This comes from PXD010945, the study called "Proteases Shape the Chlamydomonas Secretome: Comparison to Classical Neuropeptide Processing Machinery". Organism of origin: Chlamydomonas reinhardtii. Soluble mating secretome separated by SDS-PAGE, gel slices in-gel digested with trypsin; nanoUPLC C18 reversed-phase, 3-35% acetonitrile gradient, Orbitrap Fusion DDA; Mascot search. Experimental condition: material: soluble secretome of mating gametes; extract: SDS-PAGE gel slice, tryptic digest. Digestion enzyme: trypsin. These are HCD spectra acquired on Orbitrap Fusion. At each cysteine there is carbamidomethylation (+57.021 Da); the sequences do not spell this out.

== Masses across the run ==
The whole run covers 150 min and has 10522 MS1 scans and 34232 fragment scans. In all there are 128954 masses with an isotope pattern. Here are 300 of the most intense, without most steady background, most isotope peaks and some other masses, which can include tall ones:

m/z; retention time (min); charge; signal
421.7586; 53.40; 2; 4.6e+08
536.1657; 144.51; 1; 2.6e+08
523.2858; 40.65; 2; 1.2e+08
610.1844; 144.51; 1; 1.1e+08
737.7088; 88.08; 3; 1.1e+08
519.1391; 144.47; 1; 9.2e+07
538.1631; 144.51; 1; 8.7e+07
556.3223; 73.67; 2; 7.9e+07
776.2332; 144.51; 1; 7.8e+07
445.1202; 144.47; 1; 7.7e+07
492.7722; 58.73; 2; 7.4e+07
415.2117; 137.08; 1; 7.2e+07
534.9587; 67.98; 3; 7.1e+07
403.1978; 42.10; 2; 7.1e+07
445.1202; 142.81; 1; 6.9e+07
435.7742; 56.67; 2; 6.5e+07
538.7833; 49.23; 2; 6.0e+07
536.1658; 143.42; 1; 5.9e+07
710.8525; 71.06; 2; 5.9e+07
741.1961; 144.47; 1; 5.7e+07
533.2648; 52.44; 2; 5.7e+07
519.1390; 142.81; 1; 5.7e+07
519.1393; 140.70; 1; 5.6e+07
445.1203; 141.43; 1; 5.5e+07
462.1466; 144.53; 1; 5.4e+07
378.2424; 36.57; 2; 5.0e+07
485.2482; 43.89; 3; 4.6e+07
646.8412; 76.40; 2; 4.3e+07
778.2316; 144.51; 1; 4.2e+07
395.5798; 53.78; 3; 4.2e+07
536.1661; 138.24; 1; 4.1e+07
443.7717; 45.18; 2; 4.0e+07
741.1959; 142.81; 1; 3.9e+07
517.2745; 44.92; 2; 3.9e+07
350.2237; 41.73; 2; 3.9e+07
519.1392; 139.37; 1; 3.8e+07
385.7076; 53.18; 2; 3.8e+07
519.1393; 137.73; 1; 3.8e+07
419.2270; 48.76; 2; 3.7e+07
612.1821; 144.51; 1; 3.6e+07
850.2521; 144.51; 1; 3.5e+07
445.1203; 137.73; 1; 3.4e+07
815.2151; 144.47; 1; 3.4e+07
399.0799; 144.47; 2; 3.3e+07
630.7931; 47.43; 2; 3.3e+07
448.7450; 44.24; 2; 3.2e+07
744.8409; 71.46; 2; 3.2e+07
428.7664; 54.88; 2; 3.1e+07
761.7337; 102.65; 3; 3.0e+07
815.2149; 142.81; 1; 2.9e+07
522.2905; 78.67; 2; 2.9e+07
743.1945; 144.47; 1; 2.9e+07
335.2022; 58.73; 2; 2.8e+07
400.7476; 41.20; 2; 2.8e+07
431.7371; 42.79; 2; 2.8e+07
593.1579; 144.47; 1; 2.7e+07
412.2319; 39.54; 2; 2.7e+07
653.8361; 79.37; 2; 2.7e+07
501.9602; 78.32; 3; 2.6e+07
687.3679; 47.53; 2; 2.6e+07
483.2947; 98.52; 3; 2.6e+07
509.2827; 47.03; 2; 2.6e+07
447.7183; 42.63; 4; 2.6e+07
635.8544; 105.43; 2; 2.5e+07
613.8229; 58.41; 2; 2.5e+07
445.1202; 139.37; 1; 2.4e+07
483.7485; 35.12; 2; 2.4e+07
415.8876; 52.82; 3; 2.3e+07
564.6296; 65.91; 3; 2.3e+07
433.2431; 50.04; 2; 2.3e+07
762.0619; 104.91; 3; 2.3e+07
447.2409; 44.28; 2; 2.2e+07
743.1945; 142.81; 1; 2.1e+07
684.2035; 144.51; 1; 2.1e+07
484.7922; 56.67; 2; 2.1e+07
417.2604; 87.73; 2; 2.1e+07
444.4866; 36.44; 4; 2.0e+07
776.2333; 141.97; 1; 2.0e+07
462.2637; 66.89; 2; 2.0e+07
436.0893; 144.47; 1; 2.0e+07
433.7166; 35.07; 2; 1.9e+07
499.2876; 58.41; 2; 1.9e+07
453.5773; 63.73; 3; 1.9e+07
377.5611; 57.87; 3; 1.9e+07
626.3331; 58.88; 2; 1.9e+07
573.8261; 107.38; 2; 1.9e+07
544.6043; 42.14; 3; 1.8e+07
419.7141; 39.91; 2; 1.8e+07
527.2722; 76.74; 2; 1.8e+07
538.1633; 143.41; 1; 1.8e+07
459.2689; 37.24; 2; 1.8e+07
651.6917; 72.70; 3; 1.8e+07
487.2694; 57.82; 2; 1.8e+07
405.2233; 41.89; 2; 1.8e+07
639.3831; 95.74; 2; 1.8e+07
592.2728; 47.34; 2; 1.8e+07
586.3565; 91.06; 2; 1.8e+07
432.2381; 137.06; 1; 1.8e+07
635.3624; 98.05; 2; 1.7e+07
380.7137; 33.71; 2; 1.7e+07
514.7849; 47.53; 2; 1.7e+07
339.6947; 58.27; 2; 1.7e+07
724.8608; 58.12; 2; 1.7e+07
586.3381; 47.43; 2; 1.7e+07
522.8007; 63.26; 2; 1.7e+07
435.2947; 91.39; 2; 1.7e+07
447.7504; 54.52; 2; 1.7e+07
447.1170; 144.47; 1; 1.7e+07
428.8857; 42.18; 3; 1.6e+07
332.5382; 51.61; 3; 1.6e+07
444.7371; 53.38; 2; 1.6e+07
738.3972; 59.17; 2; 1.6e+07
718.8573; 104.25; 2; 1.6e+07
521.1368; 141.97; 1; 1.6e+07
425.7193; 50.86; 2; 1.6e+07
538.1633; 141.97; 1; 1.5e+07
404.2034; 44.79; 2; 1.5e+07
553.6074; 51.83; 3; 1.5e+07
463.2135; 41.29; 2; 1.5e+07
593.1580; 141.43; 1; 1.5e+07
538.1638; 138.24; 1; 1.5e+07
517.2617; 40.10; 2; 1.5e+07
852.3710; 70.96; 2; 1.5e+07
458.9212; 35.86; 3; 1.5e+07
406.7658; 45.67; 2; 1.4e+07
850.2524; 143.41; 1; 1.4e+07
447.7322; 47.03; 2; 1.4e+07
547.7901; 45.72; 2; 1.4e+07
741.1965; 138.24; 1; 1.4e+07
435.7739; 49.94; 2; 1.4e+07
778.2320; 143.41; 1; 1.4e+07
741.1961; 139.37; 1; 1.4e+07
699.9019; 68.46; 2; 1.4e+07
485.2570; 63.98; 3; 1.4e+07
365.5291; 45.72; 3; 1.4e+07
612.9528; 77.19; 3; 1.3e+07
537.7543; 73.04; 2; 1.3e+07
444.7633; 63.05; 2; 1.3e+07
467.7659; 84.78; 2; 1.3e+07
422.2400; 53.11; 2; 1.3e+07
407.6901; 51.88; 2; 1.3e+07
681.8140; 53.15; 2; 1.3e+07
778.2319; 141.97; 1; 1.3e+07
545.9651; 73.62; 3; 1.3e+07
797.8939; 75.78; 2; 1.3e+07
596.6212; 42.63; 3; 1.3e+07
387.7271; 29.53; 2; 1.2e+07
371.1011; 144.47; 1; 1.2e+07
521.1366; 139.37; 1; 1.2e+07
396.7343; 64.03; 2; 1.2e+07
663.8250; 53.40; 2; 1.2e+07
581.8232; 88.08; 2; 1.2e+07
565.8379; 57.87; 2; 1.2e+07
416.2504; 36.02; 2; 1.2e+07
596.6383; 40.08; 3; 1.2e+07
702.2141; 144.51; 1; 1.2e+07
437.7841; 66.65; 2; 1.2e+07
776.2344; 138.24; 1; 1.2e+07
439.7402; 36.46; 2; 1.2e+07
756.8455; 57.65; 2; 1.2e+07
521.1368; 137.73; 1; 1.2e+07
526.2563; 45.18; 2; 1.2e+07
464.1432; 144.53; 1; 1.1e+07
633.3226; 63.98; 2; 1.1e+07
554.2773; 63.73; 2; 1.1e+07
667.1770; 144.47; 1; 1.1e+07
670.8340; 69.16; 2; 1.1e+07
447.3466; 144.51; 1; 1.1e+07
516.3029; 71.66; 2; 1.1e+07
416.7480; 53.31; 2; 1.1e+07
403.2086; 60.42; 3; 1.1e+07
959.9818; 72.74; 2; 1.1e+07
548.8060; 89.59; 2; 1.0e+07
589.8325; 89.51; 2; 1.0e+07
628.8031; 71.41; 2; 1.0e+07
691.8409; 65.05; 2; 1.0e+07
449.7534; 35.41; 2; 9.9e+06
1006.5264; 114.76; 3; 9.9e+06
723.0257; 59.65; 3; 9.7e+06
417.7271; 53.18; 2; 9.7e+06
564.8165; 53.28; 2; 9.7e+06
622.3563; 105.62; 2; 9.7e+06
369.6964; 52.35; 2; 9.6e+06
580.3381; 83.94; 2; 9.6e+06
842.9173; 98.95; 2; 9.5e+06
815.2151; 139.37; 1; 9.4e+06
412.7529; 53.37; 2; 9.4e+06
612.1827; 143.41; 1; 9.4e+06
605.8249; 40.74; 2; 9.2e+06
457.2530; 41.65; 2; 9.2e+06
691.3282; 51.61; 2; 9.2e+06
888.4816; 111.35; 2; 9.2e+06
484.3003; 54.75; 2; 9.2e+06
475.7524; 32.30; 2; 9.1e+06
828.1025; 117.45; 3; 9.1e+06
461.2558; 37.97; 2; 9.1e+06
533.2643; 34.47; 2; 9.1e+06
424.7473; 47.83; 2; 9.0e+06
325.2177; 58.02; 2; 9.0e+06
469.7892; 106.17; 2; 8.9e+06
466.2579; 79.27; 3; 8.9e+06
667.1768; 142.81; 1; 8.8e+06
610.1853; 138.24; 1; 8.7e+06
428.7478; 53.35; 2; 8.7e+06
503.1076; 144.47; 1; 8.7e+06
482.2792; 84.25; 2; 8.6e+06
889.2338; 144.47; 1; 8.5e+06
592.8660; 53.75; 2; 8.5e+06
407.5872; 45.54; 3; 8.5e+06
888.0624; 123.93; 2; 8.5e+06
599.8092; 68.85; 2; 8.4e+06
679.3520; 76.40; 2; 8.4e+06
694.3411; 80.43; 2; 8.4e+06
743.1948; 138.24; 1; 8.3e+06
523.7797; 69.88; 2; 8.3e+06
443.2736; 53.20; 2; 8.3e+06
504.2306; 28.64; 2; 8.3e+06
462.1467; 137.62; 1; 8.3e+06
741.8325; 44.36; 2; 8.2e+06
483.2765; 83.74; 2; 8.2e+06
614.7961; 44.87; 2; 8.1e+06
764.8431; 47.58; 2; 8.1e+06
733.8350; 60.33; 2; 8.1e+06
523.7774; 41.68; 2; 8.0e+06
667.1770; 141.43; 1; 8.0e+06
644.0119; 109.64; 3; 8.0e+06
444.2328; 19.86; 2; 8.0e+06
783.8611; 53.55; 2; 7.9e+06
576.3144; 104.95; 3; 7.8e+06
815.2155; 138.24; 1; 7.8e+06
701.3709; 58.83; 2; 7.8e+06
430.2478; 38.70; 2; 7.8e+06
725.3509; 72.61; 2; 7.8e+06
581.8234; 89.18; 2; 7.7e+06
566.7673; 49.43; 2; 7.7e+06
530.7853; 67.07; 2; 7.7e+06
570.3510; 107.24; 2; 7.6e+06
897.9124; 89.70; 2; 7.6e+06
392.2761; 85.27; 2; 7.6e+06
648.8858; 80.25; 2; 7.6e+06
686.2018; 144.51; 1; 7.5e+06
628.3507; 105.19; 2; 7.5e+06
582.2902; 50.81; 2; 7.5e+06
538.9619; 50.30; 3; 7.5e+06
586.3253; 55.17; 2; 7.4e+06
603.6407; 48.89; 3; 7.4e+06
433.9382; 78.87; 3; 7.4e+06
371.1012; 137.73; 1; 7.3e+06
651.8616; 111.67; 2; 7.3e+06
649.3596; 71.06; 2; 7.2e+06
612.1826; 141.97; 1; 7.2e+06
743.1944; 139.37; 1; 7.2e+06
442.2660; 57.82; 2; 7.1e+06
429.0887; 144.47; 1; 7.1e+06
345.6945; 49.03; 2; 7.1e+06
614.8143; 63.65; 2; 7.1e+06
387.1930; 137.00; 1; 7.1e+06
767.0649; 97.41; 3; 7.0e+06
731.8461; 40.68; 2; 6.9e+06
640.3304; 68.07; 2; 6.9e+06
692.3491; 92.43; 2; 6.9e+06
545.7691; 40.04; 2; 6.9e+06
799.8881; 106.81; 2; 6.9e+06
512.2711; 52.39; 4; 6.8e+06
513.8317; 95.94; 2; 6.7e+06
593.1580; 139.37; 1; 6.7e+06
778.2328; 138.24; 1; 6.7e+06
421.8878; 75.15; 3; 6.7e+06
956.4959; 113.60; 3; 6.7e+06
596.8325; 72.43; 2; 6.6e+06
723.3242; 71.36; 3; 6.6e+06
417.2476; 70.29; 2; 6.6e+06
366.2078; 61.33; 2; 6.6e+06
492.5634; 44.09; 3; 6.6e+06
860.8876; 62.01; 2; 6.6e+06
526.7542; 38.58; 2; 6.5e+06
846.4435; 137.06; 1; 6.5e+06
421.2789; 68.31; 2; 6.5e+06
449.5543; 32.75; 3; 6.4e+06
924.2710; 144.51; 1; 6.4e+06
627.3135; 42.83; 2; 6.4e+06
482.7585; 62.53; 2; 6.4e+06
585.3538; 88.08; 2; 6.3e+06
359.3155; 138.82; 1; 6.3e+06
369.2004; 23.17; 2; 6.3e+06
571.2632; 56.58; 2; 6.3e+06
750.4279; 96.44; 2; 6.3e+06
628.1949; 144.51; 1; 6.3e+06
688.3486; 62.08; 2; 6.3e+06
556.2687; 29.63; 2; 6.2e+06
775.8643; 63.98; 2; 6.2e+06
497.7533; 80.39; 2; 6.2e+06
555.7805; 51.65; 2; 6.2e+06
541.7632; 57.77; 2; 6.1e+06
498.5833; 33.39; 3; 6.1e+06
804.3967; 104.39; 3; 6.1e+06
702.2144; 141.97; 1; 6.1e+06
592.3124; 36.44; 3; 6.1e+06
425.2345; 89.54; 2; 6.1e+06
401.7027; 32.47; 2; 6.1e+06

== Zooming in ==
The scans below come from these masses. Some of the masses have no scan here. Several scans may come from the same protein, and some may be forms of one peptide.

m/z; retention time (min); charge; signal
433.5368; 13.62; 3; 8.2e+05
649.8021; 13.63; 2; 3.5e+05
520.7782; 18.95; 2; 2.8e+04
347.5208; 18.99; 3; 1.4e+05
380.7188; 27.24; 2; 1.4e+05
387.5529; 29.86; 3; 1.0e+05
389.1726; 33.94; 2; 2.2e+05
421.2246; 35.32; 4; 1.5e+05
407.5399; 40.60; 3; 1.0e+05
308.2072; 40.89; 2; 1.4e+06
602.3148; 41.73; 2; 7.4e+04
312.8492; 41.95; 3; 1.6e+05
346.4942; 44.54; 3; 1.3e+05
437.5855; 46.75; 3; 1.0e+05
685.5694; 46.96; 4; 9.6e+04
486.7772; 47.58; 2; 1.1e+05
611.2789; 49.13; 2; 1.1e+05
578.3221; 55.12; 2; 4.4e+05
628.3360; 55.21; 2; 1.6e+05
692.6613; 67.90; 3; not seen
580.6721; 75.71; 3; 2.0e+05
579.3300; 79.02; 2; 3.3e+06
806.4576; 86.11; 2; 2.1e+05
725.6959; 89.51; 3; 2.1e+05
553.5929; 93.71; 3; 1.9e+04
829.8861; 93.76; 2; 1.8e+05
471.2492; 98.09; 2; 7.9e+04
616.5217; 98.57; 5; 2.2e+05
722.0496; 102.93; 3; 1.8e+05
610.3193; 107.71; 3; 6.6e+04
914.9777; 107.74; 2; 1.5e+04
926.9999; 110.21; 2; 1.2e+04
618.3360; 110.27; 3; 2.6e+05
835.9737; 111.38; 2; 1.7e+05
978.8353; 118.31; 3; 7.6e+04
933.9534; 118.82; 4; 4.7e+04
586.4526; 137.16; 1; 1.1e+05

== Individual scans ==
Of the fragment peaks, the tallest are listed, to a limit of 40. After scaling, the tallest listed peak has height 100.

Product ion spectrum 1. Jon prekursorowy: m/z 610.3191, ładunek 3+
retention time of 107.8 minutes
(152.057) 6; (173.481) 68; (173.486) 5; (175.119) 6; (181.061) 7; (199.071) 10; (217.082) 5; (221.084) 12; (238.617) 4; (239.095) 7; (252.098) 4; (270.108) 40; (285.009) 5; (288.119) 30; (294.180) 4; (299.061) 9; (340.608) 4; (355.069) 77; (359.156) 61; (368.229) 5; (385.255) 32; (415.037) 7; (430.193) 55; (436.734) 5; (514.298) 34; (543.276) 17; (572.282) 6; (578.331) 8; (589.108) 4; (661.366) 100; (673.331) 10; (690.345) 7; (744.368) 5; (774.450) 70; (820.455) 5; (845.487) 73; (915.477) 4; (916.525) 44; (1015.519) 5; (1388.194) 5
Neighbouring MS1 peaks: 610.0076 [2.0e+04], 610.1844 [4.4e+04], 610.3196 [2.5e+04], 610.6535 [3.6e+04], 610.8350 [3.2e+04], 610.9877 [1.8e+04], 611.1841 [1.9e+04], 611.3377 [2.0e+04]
Proposed peptide: AAISETLQTGLATFYSR
Match probability: 90%
Annotated peaks:
y1 175.12
y4 572.28
y5 673.33
y6 744.37
b9 915.48
y9 1015.52

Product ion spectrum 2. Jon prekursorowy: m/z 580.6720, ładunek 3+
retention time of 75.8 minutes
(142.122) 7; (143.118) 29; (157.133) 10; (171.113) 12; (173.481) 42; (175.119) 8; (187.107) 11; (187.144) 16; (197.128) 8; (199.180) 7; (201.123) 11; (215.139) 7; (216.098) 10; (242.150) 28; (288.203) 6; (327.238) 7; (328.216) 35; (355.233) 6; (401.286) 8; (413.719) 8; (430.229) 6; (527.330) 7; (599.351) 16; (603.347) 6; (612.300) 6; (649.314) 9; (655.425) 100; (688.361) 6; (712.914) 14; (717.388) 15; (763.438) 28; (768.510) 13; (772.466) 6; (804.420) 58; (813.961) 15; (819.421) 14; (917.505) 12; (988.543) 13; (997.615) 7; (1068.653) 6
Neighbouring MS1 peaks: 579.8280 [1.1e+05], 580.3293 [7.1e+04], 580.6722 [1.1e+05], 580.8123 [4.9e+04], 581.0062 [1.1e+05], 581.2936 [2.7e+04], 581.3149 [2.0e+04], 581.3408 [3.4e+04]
Proposed peptide: ITTNIEATQIPAALRK
Match probability: 99%
Annotated peaks:
a2 187.14
b2-H2O 197.13
b2 215.14
internal TN 216.10
internal QI 242.15
y6^2 328.22
b4 430.23
y11^2 599.35
y6 655.43
y13^2 712.91
y14^2 763.44
y7 768.51
y15^2 813.96
y9 997.62
y10 1068.65

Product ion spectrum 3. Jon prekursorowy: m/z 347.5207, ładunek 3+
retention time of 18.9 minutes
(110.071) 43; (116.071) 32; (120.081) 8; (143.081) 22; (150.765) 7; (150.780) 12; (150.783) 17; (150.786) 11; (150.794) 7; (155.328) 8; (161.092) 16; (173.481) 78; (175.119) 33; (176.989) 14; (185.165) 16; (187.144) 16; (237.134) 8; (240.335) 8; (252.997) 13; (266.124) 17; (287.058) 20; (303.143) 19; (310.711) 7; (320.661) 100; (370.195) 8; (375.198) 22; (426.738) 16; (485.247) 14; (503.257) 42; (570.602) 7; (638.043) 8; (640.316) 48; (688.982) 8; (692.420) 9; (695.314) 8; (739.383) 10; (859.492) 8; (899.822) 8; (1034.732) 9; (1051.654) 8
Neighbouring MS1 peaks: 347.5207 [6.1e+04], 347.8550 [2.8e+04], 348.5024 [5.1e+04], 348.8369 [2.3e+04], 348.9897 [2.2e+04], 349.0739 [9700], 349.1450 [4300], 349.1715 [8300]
Proposed peptide: STLVHQAER
Match probability: 99%
Annotated peaks:
immonium H 110.07
a2 161.09
y1 175.12
internal VH 237.13
internal HQ 266.12
y5^2 320.66
y6^2 370.20
y3 375.20
y7^2 426.74
y4-H2O 485.25
y4 503.26
y5 640.32
y6 739.38

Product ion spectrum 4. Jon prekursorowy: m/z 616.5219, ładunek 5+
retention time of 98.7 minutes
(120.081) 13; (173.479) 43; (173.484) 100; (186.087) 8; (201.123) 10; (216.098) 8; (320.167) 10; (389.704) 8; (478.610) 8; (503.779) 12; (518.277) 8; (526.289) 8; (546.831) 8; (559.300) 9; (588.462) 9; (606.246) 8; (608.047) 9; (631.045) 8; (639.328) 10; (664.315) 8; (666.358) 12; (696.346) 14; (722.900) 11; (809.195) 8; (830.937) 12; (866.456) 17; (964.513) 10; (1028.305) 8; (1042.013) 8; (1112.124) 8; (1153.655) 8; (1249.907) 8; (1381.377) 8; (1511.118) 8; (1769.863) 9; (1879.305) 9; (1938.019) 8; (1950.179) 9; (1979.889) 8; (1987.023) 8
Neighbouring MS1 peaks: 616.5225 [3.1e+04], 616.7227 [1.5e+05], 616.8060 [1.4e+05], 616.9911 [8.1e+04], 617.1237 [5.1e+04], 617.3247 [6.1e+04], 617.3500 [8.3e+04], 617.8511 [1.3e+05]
Proposed peptide: IM[+15.9949]IHQPLGGAQGQATDIEIQANEILHHK
Match probability: 60%
Annotated peaks:
b5^2 320.17
b5 639.33
y11^2 666.36
y12^2 722.90
y14^2 830.94
y15^2 866.46

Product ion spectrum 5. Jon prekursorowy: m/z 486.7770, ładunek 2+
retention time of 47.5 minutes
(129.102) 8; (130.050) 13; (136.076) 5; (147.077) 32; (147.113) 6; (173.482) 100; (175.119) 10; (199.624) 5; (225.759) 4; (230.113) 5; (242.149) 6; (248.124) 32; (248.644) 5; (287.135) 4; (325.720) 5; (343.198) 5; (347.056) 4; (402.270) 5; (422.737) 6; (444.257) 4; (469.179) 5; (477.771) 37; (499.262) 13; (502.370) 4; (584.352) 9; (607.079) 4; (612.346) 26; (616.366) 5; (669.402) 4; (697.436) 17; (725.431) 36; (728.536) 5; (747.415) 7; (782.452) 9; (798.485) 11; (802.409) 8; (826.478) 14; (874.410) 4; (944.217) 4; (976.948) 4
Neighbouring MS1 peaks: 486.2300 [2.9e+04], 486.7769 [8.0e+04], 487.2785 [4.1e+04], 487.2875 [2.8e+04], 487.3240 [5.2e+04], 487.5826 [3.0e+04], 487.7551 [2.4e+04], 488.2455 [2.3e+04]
Proposed peptide: RAAEALLTQ
Match probability: 99%
Annotated peaks:
y1-NH3 130.05
y1 147.08
y2-H2O 230.11
y2 248.12
y3-H2O 343.20
precursor-H2O^2 477.77
b5 499.26
a6 584.35
b6 612.35
a7 697.44
b7 725.43
a8 798.49
b8 826.48

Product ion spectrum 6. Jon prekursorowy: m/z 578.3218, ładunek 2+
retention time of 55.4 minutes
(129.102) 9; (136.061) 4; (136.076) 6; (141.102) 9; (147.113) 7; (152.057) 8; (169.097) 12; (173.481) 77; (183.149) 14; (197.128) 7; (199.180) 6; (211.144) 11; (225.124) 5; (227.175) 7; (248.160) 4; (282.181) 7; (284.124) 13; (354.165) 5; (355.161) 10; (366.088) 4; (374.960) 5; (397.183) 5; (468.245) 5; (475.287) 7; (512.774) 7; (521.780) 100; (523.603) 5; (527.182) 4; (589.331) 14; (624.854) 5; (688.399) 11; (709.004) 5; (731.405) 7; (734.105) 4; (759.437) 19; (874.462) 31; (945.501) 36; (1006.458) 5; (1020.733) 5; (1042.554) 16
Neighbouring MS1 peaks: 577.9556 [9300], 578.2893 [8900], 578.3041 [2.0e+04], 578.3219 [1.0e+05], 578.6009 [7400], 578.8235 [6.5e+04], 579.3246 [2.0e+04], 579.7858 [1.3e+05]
Proposed peptide: LPADAVNLNTK
Match probability: 99%
Annotated peaks:
y1-H2O 129.10
internal PA-CO 141.10
y1 147.11
internal PA 169.10
a2 183.15
b2 211.14
y2 248.16
b3 282.18
internal PAD 284.12
internal PADA 355.16
b5 468.25
y4 475.29
y10-H2O^2 512.77
y10^2 521.78
y5 589.33
y6 688.40
y7 759.44
y8 874.46
y9 945.50
y10 1042.55

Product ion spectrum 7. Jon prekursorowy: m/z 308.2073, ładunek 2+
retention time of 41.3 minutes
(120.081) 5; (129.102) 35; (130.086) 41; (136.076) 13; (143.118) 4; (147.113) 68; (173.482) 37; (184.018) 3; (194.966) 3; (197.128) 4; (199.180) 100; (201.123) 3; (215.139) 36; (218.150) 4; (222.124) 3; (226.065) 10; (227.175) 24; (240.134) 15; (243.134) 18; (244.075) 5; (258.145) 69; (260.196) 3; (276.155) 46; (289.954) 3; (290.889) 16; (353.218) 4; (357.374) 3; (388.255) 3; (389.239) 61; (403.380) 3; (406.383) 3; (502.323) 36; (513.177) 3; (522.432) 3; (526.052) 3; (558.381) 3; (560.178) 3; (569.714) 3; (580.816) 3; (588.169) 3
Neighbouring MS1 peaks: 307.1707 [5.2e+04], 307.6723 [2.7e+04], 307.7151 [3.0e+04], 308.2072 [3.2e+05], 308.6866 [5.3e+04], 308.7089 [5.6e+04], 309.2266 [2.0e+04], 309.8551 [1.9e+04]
Proposed peptide: no confident match

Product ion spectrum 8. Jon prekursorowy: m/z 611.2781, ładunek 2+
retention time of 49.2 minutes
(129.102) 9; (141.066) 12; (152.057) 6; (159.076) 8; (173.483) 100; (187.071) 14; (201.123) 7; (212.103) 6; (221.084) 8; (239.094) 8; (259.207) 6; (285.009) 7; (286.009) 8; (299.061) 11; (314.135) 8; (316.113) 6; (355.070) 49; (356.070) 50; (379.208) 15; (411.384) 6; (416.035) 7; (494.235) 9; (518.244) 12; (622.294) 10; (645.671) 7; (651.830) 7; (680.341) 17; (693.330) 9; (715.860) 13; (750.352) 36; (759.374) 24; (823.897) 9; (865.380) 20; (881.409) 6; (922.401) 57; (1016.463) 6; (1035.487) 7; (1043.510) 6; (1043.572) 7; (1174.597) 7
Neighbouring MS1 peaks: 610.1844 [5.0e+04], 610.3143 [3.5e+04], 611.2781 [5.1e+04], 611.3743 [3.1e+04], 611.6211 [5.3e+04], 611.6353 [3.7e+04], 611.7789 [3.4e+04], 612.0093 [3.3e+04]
Proposed peptide: ADLGN[+0.9840]GAQDGFR
Match probability: 99%
Annotated peaks:
a2 159.08
b2 187.07
y3 379.21
y4 494.24
y10^2 518.24
y5 622.29
y6 693.33
y7 750.35
y8 865.38
y9 922.40
y10 1035.49

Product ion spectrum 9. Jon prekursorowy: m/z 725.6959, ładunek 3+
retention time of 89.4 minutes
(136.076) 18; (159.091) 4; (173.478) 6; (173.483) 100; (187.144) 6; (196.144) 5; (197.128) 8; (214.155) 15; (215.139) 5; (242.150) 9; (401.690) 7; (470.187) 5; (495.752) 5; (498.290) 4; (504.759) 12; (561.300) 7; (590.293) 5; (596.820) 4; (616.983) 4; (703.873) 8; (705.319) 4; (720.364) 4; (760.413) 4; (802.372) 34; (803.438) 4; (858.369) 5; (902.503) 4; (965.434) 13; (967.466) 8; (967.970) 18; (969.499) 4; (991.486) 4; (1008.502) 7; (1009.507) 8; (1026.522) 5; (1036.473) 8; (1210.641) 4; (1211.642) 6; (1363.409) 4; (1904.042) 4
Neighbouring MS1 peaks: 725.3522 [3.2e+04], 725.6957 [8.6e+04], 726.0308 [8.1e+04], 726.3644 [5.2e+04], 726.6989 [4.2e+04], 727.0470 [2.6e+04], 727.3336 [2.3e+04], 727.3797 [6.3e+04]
Proposed peptide: QLPDRDSITIAYPDEGAWK
Match probability: 90%
Annotated peaks:
immonium Y 136.08
immonium W 159.09
internal IT-CO 187.14
internal IT-H2O 197.13
a2 214.16
internal IT 215.14
b2 242.15
y7^2 401.69
internal PDEGA 470.19
b9-H2O^2 504.76
b10-H2O^2 561.30
y5 590.29
b11-H2O^2 596.82
y6 705.32
y7 802.37
y8 965.43
y17^2 967.47
y17^2 13C 967.97
b9-H2O 1008.50
b9-H2O 13C 1009.51
b9 1026.52
y9 1036.47
b11 1210.64
b11 13C 1211.64

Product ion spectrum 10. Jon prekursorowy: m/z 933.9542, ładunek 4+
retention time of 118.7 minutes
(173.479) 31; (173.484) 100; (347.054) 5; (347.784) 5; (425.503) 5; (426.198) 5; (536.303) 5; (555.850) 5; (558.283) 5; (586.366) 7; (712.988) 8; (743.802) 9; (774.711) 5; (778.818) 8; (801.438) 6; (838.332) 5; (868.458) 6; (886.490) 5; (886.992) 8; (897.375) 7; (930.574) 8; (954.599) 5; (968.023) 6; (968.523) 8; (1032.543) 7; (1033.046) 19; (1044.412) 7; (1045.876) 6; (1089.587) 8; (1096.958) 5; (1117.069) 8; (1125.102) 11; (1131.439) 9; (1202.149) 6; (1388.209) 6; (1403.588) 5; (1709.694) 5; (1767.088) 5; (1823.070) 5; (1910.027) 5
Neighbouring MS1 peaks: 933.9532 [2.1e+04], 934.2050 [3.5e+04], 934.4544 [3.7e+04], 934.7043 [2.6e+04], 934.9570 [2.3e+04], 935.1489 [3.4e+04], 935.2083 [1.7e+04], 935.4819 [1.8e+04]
Proposed peptide: DTDRDFFM[+15.9949]SPQEAIEYGLVDAIISKPQM[+15.9949]LQSR
Match probability: 90%
Annotated peaks:
b13^2 778.82
y14^2 801.44
y16^2 886.49
y16^2 13C 886.99
b7 897.38
y17^2 968.02
y17^2 13C 968.52
y18^2 1032.54
b8 1044.41
b9 1131.44

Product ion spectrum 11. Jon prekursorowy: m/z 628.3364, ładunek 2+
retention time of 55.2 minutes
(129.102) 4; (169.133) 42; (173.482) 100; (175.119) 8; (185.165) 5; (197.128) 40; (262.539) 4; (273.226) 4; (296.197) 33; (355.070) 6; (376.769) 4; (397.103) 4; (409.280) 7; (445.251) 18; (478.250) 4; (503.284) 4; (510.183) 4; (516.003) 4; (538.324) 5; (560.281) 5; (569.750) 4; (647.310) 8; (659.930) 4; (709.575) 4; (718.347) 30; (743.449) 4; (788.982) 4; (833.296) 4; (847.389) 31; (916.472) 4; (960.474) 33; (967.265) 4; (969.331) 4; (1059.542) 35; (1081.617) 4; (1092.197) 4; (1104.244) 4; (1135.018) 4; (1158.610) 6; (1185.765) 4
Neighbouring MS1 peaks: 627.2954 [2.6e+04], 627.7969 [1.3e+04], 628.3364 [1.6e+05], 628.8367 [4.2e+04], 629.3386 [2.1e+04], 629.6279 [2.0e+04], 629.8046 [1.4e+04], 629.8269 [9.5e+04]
Proposed peptide: PVVLEASDGVGGR
Match probability: 99%
Annotated peaks:
a2 169.13
y1 175.12
b2 197.13
b3 296.20
b4 409.28
y5 445.25
b5 538.32
y6 560.28
y7 647.31
y8 718.35
y9 847.39
y10 960.47
y11 1059.54
y12 1158.61

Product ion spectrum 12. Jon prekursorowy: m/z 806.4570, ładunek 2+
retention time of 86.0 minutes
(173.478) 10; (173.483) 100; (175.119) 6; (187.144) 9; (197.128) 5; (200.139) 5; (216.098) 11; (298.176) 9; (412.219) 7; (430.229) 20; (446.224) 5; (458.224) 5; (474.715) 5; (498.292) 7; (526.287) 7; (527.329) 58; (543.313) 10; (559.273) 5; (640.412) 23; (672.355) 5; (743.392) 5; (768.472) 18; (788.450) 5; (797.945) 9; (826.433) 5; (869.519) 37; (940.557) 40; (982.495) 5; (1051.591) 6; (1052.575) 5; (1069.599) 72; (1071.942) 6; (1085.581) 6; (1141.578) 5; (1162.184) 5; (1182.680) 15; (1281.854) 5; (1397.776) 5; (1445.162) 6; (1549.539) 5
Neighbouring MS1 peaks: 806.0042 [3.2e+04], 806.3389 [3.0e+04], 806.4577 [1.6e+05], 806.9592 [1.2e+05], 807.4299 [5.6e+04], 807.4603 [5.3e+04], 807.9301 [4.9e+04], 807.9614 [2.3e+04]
Relative to scan 2, the neutral mass is about 128.09 Da lighter. Shared peaks include that scan's b4. Shifted by that mass: that scan's y6 to 527.33 (y5 here), y7 to 640.41 (y6 here), y9 to 869.52 (y8 here), y10 to 940.56 (y9 here).
Proposed peptide: ITTNIEATQIPAALR
Match probability: 99%
Annotated peaks:
y1 175.12
a2 187.14
b2-H2O 197.13
internal TN 216.10
b3-H2O 298.18
b4-H2O 412.22
b4 430.23
internal TNIE 458.22
b5-NH3 526.29
y5 527.33
b5 543.31
y6 640.41
b6 672.36
b7 743.39
y7 768.47
precursor-NH3^2 797.95
b8-H2O 826.43
y8 869.52
y9 940.56
y10-H2O 1051.59
y10-NH3 1052.58
y10 1069.60
b10 1085.58
y11 1182.68
y13 1397.78

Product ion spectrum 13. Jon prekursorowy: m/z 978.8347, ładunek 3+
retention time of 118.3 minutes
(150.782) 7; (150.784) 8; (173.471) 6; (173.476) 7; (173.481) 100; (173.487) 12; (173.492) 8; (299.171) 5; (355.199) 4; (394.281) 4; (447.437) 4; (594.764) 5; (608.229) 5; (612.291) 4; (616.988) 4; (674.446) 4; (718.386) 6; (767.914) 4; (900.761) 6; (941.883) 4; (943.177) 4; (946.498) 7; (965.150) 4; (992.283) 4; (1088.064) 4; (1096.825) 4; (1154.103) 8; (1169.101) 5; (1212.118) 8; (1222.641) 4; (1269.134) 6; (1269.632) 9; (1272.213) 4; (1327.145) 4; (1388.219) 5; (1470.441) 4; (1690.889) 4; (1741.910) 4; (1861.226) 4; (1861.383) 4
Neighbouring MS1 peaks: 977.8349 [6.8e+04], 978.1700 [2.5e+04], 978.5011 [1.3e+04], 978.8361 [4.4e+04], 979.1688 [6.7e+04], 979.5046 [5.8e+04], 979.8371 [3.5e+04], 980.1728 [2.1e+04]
Proposed peptide: LGGAVDDDM[+15.9949]ANLLVAQLLYLDSVDNKR
Match probability: 90%
Annotated peaks:
b4 299.17
y6 718.39
y13^2 767.91
y8 946.50
y20^2 1154.10
y10 1222.64
y22^2 1269.13
y22^2 13C 1269.63

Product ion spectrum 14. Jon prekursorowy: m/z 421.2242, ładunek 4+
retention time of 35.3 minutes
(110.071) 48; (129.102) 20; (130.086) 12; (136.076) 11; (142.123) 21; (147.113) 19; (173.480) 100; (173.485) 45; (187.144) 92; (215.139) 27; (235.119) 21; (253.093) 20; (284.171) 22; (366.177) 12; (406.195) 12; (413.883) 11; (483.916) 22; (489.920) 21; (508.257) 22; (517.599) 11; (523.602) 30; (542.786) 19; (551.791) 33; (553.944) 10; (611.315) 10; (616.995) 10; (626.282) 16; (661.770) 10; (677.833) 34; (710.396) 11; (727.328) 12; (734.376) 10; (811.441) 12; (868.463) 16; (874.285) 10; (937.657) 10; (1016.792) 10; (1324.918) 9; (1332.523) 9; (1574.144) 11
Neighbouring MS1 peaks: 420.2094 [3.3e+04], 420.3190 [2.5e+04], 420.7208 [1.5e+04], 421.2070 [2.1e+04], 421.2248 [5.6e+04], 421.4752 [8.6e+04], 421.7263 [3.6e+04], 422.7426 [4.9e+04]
Proposed peptide: LTLDHPHGTANQLHK
Match probability: 99%
Annotated peaks:
immonium H 110.07
y1-H2O 129.10
y1-NH3 130.09
y1 147.11
a2 187.14
b2 215.14
internal HP 235.12
internal DH 253.09
y2 284.17
internal LDH 366.18
y11^3 413.88
y13^3 489.92
y14^3 523.60
y10-H2O^2 542.79
y10^2 551.79
y11-H2O^2 611.32
y12^2 677.83
y6 710.40
y13^2 734.38
y7 811.44
y8 868.46

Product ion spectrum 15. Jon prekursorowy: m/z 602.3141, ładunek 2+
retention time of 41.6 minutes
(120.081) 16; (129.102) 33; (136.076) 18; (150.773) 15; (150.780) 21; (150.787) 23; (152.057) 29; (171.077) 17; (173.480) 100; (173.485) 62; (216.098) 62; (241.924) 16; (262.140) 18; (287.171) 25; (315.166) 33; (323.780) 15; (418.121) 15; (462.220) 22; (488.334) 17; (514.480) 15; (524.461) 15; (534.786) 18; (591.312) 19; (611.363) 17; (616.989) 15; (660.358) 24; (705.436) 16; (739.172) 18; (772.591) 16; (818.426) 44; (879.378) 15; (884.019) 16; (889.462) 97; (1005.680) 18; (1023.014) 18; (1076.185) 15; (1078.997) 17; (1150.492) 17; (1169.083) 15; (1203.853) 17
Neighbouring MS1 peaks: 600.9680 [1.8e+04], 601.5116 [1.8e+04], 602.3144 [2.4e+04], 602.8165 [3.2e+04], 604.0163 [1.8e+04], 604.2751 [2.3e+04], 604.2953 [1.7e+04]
Proposed peptide: SGAVASAVVAEDK
Match probability: 99%
Annotated peaks:
y1-H2O 129.10
b3 216.10
y2 262.14
a4 287.17
b4 315.17
y4 462.22
y6 660.36
y8 818.43
y9 889.46

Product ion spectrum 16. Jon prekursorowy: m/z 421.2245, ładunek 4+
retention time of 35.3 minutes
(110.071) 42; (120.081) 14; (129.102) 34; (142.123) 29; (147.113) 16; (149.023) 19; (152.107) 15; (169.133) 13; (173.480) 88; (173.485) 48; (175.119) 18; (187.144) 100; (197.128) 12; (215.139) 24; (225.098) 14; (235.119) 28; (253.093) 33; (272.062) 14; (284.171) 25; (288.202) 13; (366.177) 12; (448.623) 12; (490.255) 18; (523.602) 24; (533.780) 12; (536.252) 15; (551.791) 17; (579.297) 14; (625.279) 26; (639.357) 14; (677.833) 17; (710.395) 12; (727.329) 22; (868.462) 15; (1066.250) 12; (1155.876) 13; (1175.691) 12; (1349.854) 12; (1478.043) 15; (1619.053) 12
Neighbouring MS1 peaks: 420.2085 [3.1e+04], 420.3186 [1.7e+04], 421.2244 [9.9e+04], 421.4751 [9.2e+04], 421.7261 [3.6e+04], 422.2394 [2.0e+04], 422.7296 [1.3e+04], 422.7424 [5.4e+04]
Same precursor as scan 14 and at about the same time. Shared peaks include scan 14's b2, y1, y2, y6, y8, y10^2, y12^2 and y14^3.
Proposed peptide: LTLDHPHGTANQLHK
Match probability: 99%
Annotated peaks:
immonium H 110.07
y1-H2O 129.10
y1 147.11
a2 187.14
b2-H2O 197.13
b2 215.14
y2 284.17
internal LDH 366.18
y14^3 523.60
y10^2 551.79
y5 639.36
y12^2 677.83
y6 710.40
y8 868.46

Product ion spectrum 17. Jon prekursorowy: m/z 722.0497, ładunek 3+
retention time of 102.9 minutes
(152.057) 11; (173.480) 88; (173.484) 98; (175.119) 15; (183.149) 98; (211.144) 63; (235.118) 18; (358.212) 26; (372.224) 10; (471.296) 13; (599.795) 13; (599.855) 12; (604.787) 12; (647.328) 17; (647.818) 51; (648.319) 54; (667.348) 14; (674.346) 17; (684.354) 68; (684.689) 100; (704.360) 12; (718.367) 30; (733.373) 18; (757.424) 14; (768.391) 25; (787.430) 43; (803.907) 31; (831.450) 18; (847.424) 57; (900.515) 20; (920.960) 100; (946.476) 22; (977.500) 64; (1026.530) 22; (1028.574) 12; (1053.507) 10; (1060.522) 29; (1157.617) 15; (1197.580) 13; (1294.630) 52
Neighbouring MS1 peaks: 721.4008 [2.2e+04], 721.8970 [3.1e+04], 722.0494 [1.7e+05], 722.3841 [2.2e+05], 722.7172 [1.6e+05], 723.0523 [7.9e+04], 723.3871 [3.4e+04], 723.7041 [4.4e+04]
Proposed peptide: IPLFSAAGLPHNDIAAQICR
Match probability: 99%
Annotated peaks:
y1 175.12
a2 183.15
b2 211.14
internal PH 235.12
internal PLF 358.21
b4 471.30
y5 647.33
y11^2 647.82
y11^2 13C 648.32
b13^2 667.35
y19^3 684.35
y19^3 13C 684.69
y12^2 704.36
y6 718.37
b8 757.42
y14^2 768.39
y15^2 803.91
y7 831.45
y16^2 847.42
y17^2 920.96
y8 946.48
y18^2 977.50
y9 1060.52
y10 1197.58
y11 1294.63

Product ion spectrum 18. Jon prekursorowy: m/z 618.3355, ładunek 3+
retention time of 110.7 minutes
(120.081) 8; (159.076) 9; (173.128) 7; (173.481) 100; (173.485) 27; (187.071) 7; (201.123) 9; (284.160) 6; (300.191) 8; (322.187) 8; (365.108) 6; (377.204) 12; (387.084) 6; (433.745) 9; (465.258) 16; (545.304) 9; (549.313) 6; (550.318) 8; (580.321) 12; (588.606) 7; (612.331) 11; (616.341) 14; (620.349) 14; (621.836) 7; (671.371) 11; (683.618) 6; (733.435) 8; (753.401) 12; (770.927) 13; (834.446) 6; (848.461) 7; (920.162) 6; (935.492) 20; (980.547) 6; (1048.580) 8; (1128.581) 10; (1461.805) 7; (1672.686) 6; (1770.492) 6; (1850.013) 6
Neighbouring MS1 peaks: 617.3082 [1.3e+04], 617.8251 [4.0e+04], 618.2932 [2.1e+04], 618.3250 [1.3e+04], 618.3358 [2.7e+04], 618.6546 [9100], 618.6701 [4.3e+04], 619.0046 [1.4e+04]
Proposed peptide: GGPTSLVIFDIHALQER
Match probability: 90%
Annotated peaks:
immonium F 120.08
internal SLV 300.19
internal IHA 322.19
y6^2 377.20
y7^2 433.75
y4 545.30
y15^3 580.32
b7 612.33
y5 616.34
y6 753.40
y13^2 770.93
y9 1128.58

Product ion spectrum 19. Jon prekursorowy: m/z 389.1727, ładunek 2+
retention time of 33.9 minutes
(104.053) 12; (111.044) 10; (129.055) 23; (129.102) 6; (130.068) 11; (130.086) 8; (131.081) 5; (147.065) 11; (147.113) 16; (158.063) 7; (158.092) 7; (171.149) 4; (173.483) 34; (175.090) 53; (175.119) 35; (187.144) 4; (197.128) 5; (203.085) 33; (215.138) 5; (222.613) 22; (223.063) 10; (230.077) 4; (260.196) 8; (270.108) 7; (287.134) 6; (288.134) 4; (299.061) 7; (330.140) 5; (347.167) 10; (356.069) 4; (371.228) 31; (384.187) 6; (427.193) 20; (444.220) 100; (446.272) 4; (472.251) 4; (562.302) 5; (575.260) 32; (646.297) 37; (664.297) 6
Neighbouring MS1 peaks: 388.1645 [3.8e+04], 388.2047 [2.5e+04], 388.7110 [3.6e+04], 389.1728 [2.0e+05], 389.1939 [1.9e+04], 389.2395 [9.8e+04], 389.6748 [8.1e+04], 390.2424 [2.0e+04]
Proposed peptide: MAMPGDR
Match probability: 99%
Annotated peaks:
immonium M 104.05
y1-NH3 158.09
a2 175.09
y1 175.12
b2 203.09
y4^2 222.61
internal PGD 270.11
y5^2 288.13
y3-NH3 330.14
y3 347.17
y4-NH3 427.19
y4 444.22
y5 575.26
y6 646.30

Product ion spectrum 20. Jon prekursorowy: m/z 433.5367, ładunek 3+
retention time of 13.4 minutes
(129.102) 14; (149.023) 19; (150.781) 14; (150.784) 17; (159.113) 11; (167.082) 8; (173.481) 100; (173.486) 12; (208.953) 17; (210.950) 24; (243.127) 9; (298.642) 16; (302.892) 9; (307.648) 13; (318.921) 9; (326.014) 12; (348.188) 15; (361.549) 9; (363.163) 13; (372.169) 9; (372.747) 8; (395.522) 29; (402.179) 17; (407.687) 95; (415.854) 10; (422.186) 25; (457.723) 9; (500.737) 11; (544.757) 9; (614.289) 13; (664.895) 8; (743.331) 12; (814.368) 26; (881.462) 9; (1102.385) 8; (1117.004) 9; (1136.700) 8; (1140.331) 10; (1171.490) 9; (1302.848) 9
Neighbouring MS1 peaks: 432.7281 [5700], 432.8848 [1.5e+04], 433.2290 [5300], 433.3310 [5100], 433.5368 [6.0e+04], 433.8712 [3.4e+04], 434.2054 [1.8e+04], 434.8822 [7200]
Proposed peptide: NPSSVAEEHSNK
Match probability: 99%
Annotated peaks:
y1-H2O 129.10
y4^2 243.13
y5-H2O^2 298.64
y5^2 307.65
y3 348.19
y6-H2O^2 363.16
y6^2 372.17
y11^3 395.52
y7^2 407.69
y9^2 500.74
y5 614.29
y6 743.33

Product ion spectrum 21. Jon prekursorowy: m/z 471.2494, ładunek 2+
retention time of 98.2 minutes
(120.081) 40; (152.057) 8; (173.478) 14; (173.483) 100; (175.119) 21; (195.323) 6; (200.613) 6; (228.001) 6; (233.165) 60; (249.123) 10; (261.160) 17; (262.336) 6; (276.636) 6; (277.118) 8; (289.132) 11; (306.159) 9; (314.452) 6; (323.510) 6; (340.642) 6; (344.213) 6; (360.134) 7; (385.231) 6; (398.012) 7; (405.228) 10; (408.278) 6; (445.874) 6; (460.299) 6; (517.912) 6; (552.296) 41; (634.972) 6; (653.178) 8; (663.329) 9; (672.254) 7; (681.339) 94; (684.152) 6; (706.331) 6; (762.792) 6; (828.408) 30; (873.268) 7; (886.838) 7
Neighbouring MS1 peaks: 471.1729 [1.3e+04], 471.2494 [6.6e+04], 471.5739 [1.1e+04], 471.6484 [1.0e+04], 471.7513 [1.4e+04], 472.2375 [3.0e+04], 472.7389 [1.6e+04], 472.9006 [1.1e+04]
Proposed peptide: LFEFVMR
Match probability: 99%
Annotated peaks:
immonium F 120.08
y1 175.12
a2 233.17
internal FE-CO 249.12
b2 261.16
internal FE 277.12
y2-NH3 289.13
y2 306.16
y3 405.23
y4 552.30
y5-H2O 663.33
y5 681.34
y6 828.41

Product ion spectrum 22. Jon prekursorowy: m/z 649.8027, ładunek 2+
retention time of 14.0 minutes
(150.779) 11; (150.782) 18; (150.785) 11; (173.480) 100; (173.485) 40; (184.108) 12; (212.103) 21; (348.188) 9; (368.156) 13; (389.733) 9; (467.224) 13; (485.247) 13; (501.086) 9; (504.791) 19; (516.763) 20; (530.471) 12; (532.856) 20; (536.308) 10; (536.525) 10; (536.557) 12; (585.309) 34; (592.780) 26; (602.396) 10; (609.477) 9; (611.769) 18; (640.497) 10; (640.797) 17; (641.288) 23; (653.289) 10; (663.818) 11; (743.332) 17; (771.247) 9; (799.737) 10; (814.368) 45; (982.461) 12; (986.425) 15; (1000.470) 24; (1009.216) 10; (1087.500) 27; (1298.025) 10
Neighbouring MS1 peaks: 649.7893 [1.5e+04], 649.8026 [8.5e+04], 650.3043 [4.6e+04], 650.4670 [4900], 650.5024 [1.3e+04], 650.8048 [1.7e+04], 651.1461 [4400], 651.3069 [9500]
Proposed peptide: NPSSVAEEHSNK
Match probability: 99%
Annotated peaks:
a2 184.11
b2 212.10
y3 348.19
b4-H2O 368.16
b5-H2O 467.22
y4 485.25
y11^2 592.78
precursor-H2O^2 640.80
precursor-NH3^2 641.29
y6 743.33
y9-H2O 982.46
y9 1000.47
y10 1087.50

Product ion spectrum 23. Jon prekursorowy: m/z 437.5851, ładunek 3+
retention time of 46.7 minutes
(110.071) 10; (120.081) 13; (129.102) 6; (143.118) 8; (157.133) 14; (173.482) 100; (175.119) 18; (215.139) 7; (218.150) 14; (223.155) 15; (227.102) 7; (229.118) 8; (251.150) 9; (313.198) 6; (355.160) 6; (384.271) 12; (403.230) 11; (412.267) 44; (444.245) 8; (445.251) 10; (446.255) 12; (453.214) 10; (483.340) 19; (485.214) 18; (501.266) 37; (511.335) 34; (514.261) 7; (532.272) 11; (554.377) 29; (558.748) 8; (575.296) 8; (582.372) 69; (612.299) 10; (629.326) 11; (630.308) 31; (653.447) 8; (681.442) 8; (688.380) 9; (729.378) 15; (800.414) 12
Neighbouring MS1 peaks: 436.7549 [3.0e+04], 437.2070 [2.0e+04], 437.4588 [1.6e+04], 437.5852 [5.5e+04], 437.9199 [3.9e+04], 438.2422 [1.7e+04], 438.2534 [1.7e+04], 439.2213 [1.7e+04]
Proposed peptide: RGVVVAVEGPEAK
Match probability: 99%
Annotated peaks:
y1-H2O 129.10
y2 218.15
internal PE 227.10
internal VE 229.12
b3 313.20
internal GPEA 355.16
a4 384.27
b4 412.27
y4 444.25
a5 483.34
y5 501.27
b5 511.34
a6 554.38
b6 582.37
y6-H2O 612.30
y6 630.31
a7 653.45
b7 681.44
y7 729.38
y8 800.41

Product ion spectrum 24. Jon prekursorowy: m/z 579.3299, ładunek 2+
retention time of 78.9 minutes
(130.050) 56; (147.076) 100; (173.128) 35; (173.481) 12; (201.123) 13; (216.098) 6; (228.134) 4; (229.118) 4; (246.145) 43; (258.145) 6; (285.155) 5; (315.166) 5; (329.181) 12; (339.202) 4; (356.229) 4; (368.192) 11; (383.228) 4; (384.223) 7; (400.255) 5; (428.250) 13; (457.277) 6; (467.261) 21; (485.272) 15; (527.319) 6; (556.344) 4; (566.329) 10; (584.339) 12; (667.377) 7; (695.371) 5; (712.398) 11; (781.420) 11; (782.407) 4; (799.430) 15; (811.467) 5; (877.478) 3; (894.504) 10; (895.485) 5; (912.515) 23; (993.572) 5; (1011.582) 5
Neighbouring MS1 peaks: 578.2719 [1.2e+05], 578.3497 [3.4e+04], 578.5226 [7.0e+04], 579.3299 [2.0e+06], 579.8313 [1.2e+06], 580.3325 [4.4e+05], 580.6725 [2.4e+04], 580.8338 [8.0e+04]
Proposed peptide: TVGAGVVTNIVQ
Match probability: 99%
Annotated peaks:
y1-NH3 130.05
y1 147.08
a2 173.13
b2 201.12
internal TN 216.10
y2-H2O 228.13
y2-NH3 229.12
y2 246.15
b3 258.15
internal VGAG 285.16
internal VTN 315.17
b4 329.18
b5-H2O 368.19
internal VTNI 428.25
a6 457.28
b6-H2O 467.26
b6 485.27
a7 556.34
b7-H2O 566.33
b7 584.34
b8-H2O 667.38
b9-H2O 781.42
b9-NH3 782.41
b9 799.43
y8-H2O 811.47
b10-H2O 894.50
b10-NH3 895.49
b10 912.52
b11-H2O 993.57
b11 1011.58

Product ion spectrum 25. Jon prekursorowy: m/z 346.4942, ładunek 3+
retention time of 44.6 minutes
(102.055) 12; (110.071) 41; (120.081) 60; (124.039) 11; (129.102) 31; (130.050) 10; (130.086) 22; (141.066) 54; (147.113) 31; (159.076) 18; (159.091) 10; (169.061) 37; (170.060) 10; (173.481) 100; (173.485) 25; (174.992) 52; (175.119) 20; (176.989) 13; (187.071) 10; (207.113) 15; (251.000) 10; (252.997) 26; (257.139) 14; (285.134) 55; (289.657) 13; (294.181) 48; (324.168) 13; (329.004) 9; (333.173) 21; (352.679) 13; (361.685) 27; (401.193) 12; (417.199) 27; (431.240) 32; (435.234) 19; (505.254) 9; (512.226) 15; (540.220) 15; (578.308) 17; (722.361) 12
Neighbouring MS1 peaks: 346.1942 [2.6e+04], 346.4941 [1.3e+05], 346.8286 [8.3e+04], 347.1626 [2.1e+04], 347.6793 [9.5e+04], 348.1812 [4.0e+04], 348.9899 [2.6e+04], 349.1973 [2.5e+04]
Proposed peptide: EGEGSFHFK
Match probability: 99%
Annotated peaks:
a1 102.06
immonium H 110.07
immonium F 120.08
y1-H2O 129.10
y1-NH3 130.09
y1 147.11
a2 159.08
b2-H2O 169.06
b2 187.07
internal FH-CO 257.14
internal FH 285.13
y4^2 289.66
y2 294.18
y5-H2O^2 324.17
y5^2 333.17
y6-H2O^2 352.68
y6^2 361.69
y7-H2O^2 417.20
y3 431.24
y4 578.31
y6 722.36

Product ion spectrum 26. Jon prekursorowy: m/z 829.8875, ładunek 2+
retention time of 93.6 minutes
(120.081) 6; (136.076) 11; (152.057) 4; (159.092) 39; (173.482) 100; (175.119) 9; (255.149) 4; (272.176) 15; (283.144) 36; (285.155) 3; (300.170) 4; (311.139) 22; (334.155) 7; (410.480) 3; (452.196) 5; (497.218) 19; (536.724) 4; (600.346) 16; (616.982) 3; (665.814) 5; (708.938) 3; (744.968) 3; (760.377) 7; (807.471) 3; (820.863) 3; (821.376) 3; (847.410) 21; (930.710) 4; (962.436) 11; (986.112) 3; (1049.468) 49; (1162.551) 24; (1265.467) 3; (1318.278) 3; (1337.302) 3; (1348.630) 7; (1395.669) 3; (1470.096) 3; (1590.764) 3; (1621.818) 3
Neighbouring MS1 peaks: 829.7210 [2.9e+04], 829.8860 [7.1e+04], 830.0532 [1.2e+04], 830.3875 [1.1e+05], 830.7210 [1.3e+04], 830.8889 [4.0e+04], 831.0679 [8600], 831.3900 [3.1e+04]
Proposed peptide: YFWLSDSCPQTVR
Match probability: 99%
Annotated peaks:
immonium F 120.08
immonium Y 136.08
immonium W 159.09
y1 175.12
internal WL-CO 272.18
a2 283.14
internal WL 300.17
b2 311.14
internal FW 334.16
b3 497.22
y5 600.35
y11-H2O^2 665.81
y6 760.38
precursor-NH3^2 821.38
y7 847.41
y8 962.44
y9 1049.47
y10 1162.55
y11 1348.63

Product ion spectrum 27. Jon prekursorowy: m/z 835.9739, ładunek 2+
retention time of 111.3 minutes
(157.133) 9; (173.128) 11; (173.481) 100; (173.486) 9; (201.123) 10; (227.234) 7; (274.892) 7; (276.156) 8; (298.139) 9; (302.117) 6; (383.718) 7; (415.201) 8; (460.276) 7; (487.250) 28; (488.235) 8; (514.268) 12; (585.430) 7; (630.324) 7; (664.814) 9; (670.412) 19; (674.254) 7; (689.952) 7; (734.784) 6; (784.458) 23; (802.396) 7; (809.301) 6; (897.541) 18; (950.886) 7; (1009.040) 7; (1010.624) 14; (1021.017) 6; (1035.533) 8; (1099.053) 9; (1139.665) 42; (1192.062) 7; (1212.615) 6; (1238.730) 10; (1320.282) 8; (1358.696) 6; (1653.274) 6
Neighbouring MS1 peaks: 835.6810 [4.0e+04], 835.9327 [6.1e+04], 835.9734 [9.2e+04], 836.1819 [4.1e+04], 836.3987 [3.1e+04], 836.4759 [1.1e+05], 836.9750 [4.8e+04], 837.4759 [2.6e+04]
Proposed peptide: ISMTVELINPIAIEK
Match probability: 99%
Annotated peaks:
a2 173.13
b2 201.12
y2 276.16
b4-H2O 415.20
y4 460.28
b5-H2O 514.27
y6 670.41
y7 784.46
y8 897.54
y9 1010.62
y10 1139.67
y11 1238.73

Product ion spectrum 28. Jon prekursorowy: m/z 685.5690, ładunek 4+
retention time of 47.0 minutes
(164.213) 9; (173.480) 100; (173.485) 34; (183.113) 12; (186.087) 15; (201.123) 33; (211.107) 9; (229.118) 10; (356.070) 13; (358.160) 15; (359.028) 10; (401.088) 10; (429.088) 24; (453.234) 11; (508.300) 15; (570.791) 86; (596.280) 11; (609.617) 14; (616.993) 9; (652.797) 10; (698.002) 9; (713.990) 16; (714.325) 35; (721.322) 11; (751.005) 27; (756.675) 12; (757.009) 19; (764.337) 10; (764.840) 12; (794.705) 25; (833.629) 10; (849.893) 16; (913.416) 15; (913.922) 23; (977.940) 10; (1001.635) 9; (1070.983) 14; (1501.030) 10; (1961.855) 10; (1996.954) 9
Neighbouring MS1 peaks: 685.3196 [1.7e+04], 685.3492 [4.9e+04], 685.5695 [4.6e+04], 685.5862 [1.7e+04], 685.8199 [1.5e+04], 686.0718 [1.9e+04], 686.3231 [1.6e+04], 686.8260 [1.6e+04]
Proposed peptide: EVELQGQEGAAVSHAGAHDDGGDHVPR selected as M+1
Match probability: 85%
Annotated peaks:
a2 201.12
b2-H2O 211.11
b2 229.12
b3 358.16
b4-H2O 453.23
y4 508.30
y22^3 713.99
y22^3 13C 714.33
y23^3 756.68
y23^3 13C 757.01
y15^2 764.34
y15^2 13C 764.84
precursor^3 913.42
y20^2 977.94

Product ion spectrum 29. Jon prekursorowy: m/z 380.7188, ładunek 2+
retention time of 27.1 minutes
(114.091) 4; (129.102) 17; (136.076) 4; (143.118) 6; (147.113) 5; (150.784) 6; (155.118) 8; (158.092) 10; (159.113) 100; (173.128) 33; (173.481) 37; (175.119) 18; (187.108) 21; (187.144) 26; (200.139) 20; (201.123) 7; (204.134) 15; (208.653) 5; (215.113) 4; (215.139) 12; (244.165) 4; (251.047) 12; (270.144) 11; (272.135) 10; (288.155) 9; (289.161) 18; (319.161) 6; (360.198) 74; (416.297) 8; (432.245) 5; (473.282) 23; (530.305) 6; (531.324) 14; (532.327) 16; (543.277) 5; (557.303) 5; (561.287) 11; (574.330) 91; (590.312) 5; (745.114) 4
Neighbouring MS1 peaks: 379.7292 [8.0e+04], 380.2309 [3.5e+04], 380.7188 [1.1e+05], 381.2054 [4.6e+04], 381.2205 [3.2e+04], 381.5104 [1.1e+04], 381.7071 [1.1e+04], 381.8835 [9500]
Proposed peptide: SVTLAGGR
Match probability: 99%
Annotated peaks:
y1-NH3 158.09
a2 159.11
internal VT-CO 173.13
y1 175.12
b2 187.11
internal TL-CO 187.14
internal VT 201.12
y2-NH3 215.11
internal TL 215.14
b3-H2O 270.14
y3-NH3 272.14
b3 288.16
y3 289.16
y4 360.20
y5 473.28
y6-NH3 557.30
y6 574.33

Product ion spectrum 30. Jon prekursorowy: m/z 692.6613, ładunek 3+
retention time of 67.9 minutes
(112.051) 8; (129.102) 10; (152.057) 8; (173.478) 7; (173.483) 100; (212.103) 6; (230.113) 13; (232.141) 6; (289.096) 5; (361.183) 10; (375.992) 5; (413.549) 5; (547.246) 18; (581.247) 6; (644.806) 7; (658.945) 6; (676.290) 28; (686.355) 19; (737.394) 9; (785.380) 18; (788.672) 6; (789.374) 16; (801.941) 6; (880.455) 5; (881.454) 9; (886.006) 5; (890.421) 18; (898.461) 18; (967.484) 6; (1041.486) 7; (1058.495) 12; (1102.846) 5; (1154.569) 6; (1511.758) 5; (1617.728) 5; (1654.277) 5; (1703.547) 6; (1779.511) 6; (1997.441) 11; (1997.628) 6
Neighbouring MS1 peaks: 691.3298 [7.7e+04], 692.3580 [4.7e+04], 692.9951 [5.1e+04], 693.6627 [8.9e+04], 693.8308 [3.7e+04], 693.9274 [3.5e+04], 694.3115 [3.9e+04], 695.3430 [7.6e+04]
Proposed peptide: IREEAGELCQTLEADEGR
Match probability: 99%
Annotated peaks:
y2 232.14
y3 361.18
y5 547.25
y10-NH3^2 581.25
y6 676.29
b7 785.38
y7 789.37
b8-H2O 880.46
y8 890.42
b8 898.46
b9 1058.50

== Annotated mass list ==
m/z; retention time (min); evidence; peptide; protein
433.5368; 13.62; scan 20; NPSSVAEEHSNK; tufA
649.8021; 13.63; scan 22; NPSSVAEEHSNK; tufA
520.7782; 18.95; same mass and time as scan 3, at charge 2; STLVHQAER; Uncharacterized protein (A8JHB2)
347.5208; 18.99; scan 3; STLVHQAER; Uncharacterized protein (A8JHB2)
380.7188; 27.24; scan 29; SVTLAGGR; Amine oxidase domain-containing protein (A0A2K3D5G7)
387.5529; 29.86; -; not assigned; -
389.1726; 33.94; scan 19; MAMPGDR; tufA
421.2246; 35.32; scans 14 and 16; LTLDHPHGTANQLHK; Uncharacterized protein (A8JHB2)
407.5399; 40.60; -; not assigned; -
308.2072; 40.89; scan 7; not assigned; -
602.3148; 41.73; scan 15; SGAVASAVVAEDK; Uncharacterized protein (A8JHB2)
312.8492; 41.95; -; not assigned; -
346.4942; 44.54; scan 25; EGEGSFHFK; Uncharacterized protein (A8JHB2)
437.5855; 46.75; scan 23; RGVVVAVEGPEAK; Amine oxidase domain-containing protein (A0A2K3D5G7)
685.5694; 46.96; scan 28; EVELQGQEGAAVSHAGAHDDGGDHVPR selected as M+1; Phosphoribosyl-AMP cyclohydrolase domain-containing protein (A0A2K3D041)
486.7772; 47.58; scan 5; RAAEALLTQ; Amine oxidase domain-containing protein (A0A2K3D5G7)
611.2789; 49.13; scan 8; ADLGN[+0.9840]GAQDGFR; ribose-phosphate diphosphokinase (A0A2K3DD97)
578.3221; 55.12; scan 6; LPADAVNLNTK; Amine oxidase domain-containing protein (A0A2K3D5G7)
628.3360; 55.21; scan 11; PVVLEASDGVGGR; Amine oxidase domain-containing protein (A0A2K3D5G7)
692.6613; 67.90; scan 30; IREEAGELCQTLEADEGR; Phosphoribosyl-AMP cyclohydrolase domain-containing protein (A0A2K3D041)
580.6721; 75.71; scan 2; ITTNIEATQIPAALRK; ribose-phosphate diphosphokinase (A0A2K3DD97)
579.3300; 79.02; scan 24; TVGAGVVTNIVQ; tufA
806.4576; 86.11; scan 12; ITTNIEATQIPAALR; ribose-phosphate diphosphokinase (A0A2K3DD97)
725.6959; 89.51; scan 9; QLPDRDSITIAYPDEGAWK; ribose-phosphate diphosphokinase (A0A2K3DD97)
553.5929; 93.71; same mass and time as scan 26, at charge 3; YFWLSDSCPQTVR; ribose-phosphate diphosphokinase (A0A2K3DD97)
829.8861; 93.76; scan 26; YFWLSDSCPQTVR; ribose-phosphate diphosphokinase (A0A2K3DD97)
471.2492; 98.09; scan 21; LFEFVMR; Amine oxidase domain-containing protein (A0A2K3D5G7)
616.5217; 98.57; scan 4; IM[+15.9949]IHQPLGGAQGQATDIEIQANEILHHK (uncertain); ATP-dependent Clp protease proteolytic subunit (A8IL21), if the peptide is right
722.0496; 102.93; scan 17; IPLFSAAGLPHNDIAAQICR; Vacuolar proton pump subunit B (A8IA45)
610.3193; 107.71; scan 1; AAISETLQTGLATFYSR; Phosphoribosyl-AMP cyclohydrolase domain-containing protein (A0A2K3D041)
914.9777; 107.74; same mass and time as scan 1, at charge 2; AAISETLQTGLATFYSR; Phosphoribosyl-AMP cyclohydrolase domain-containing protein (A0A2K3D041)
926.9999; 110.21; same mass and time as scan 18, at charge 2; GGPTSLVIFDIHALQER; ribose-phosphate diphosphokinase (A0A2K3DD97)
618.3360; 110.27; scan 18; GGPTSLVIFDIHALQER; ribose-phosphate diphosphokinase (A0A2K3DD97)
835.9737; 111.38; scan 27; ISMTVELINPIAIEK; tufA
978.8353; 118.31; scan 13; LGGAVDDDM[+15.9949]ANLLVAQLLYLDSVDNKR; ATP-dependent Clp protease proteolytic subunit (A8IL21)
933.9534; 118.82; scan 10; DTDRDFFM[+15.9949]SPQEAIEYGLVDAIISKPQM[+15.9949]LQSR; ATP-dependent Clp protease proteolytic subunit (A8IL21)
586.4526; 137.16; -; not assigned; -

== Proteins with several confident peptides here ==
- Scans 1, 28 and 30: 3 peptides of Phosphoribosyl-AMP cyclohydrolase domain-containing protein (CHLRE_13g576650v5, A0A2K3D041). These scans cover residues 37-53, 105-131 and 174-191 of its 244 residues.
- Scans 2, 8, 9, 12, 18 and 26: 6 peptides of ribose-phosphate diphosphokinase (CHLRE_09g394550v5, A0A2K3DD97). These scans cover residues 18-33, 157-173, 197-215 and 301-325 of its 348 residues.
- Scans 3, 14, 15, 16 and 25: 4 peptides of Uncharacterized protein (CHLRE_12g513950v5, A8JHB2). These scans cover residues 38-50, 274-291 and 341-355 of its 482 residues.
- Scans 5, 6, 11, 21, 23 and 29: 6 peptides of Amine oxidase domain-containing protein (CHLRE_12g560900v5, A0A2K3D5G7). These scans cover residues 76-88, 229-235, 260-270, 278-285, 291-303 and 459-467 of its 467 residues.
- Scans 10 and 13: 2 peptides of ATP-dependent Clp protease proteolytic subunit (CHLRE_12g486100v5, A8IL21). These scans cover residues 83-109 and 219-250 of its 256 residues. Scan 4 may belong here too.
- Scans 19, 20, 22, 24 and 27: 4 peptides of Elongation factor Tu, chloroplastic (tufA, P17746). These scans cover residues 362-395 and 407-418 of its 418 residues.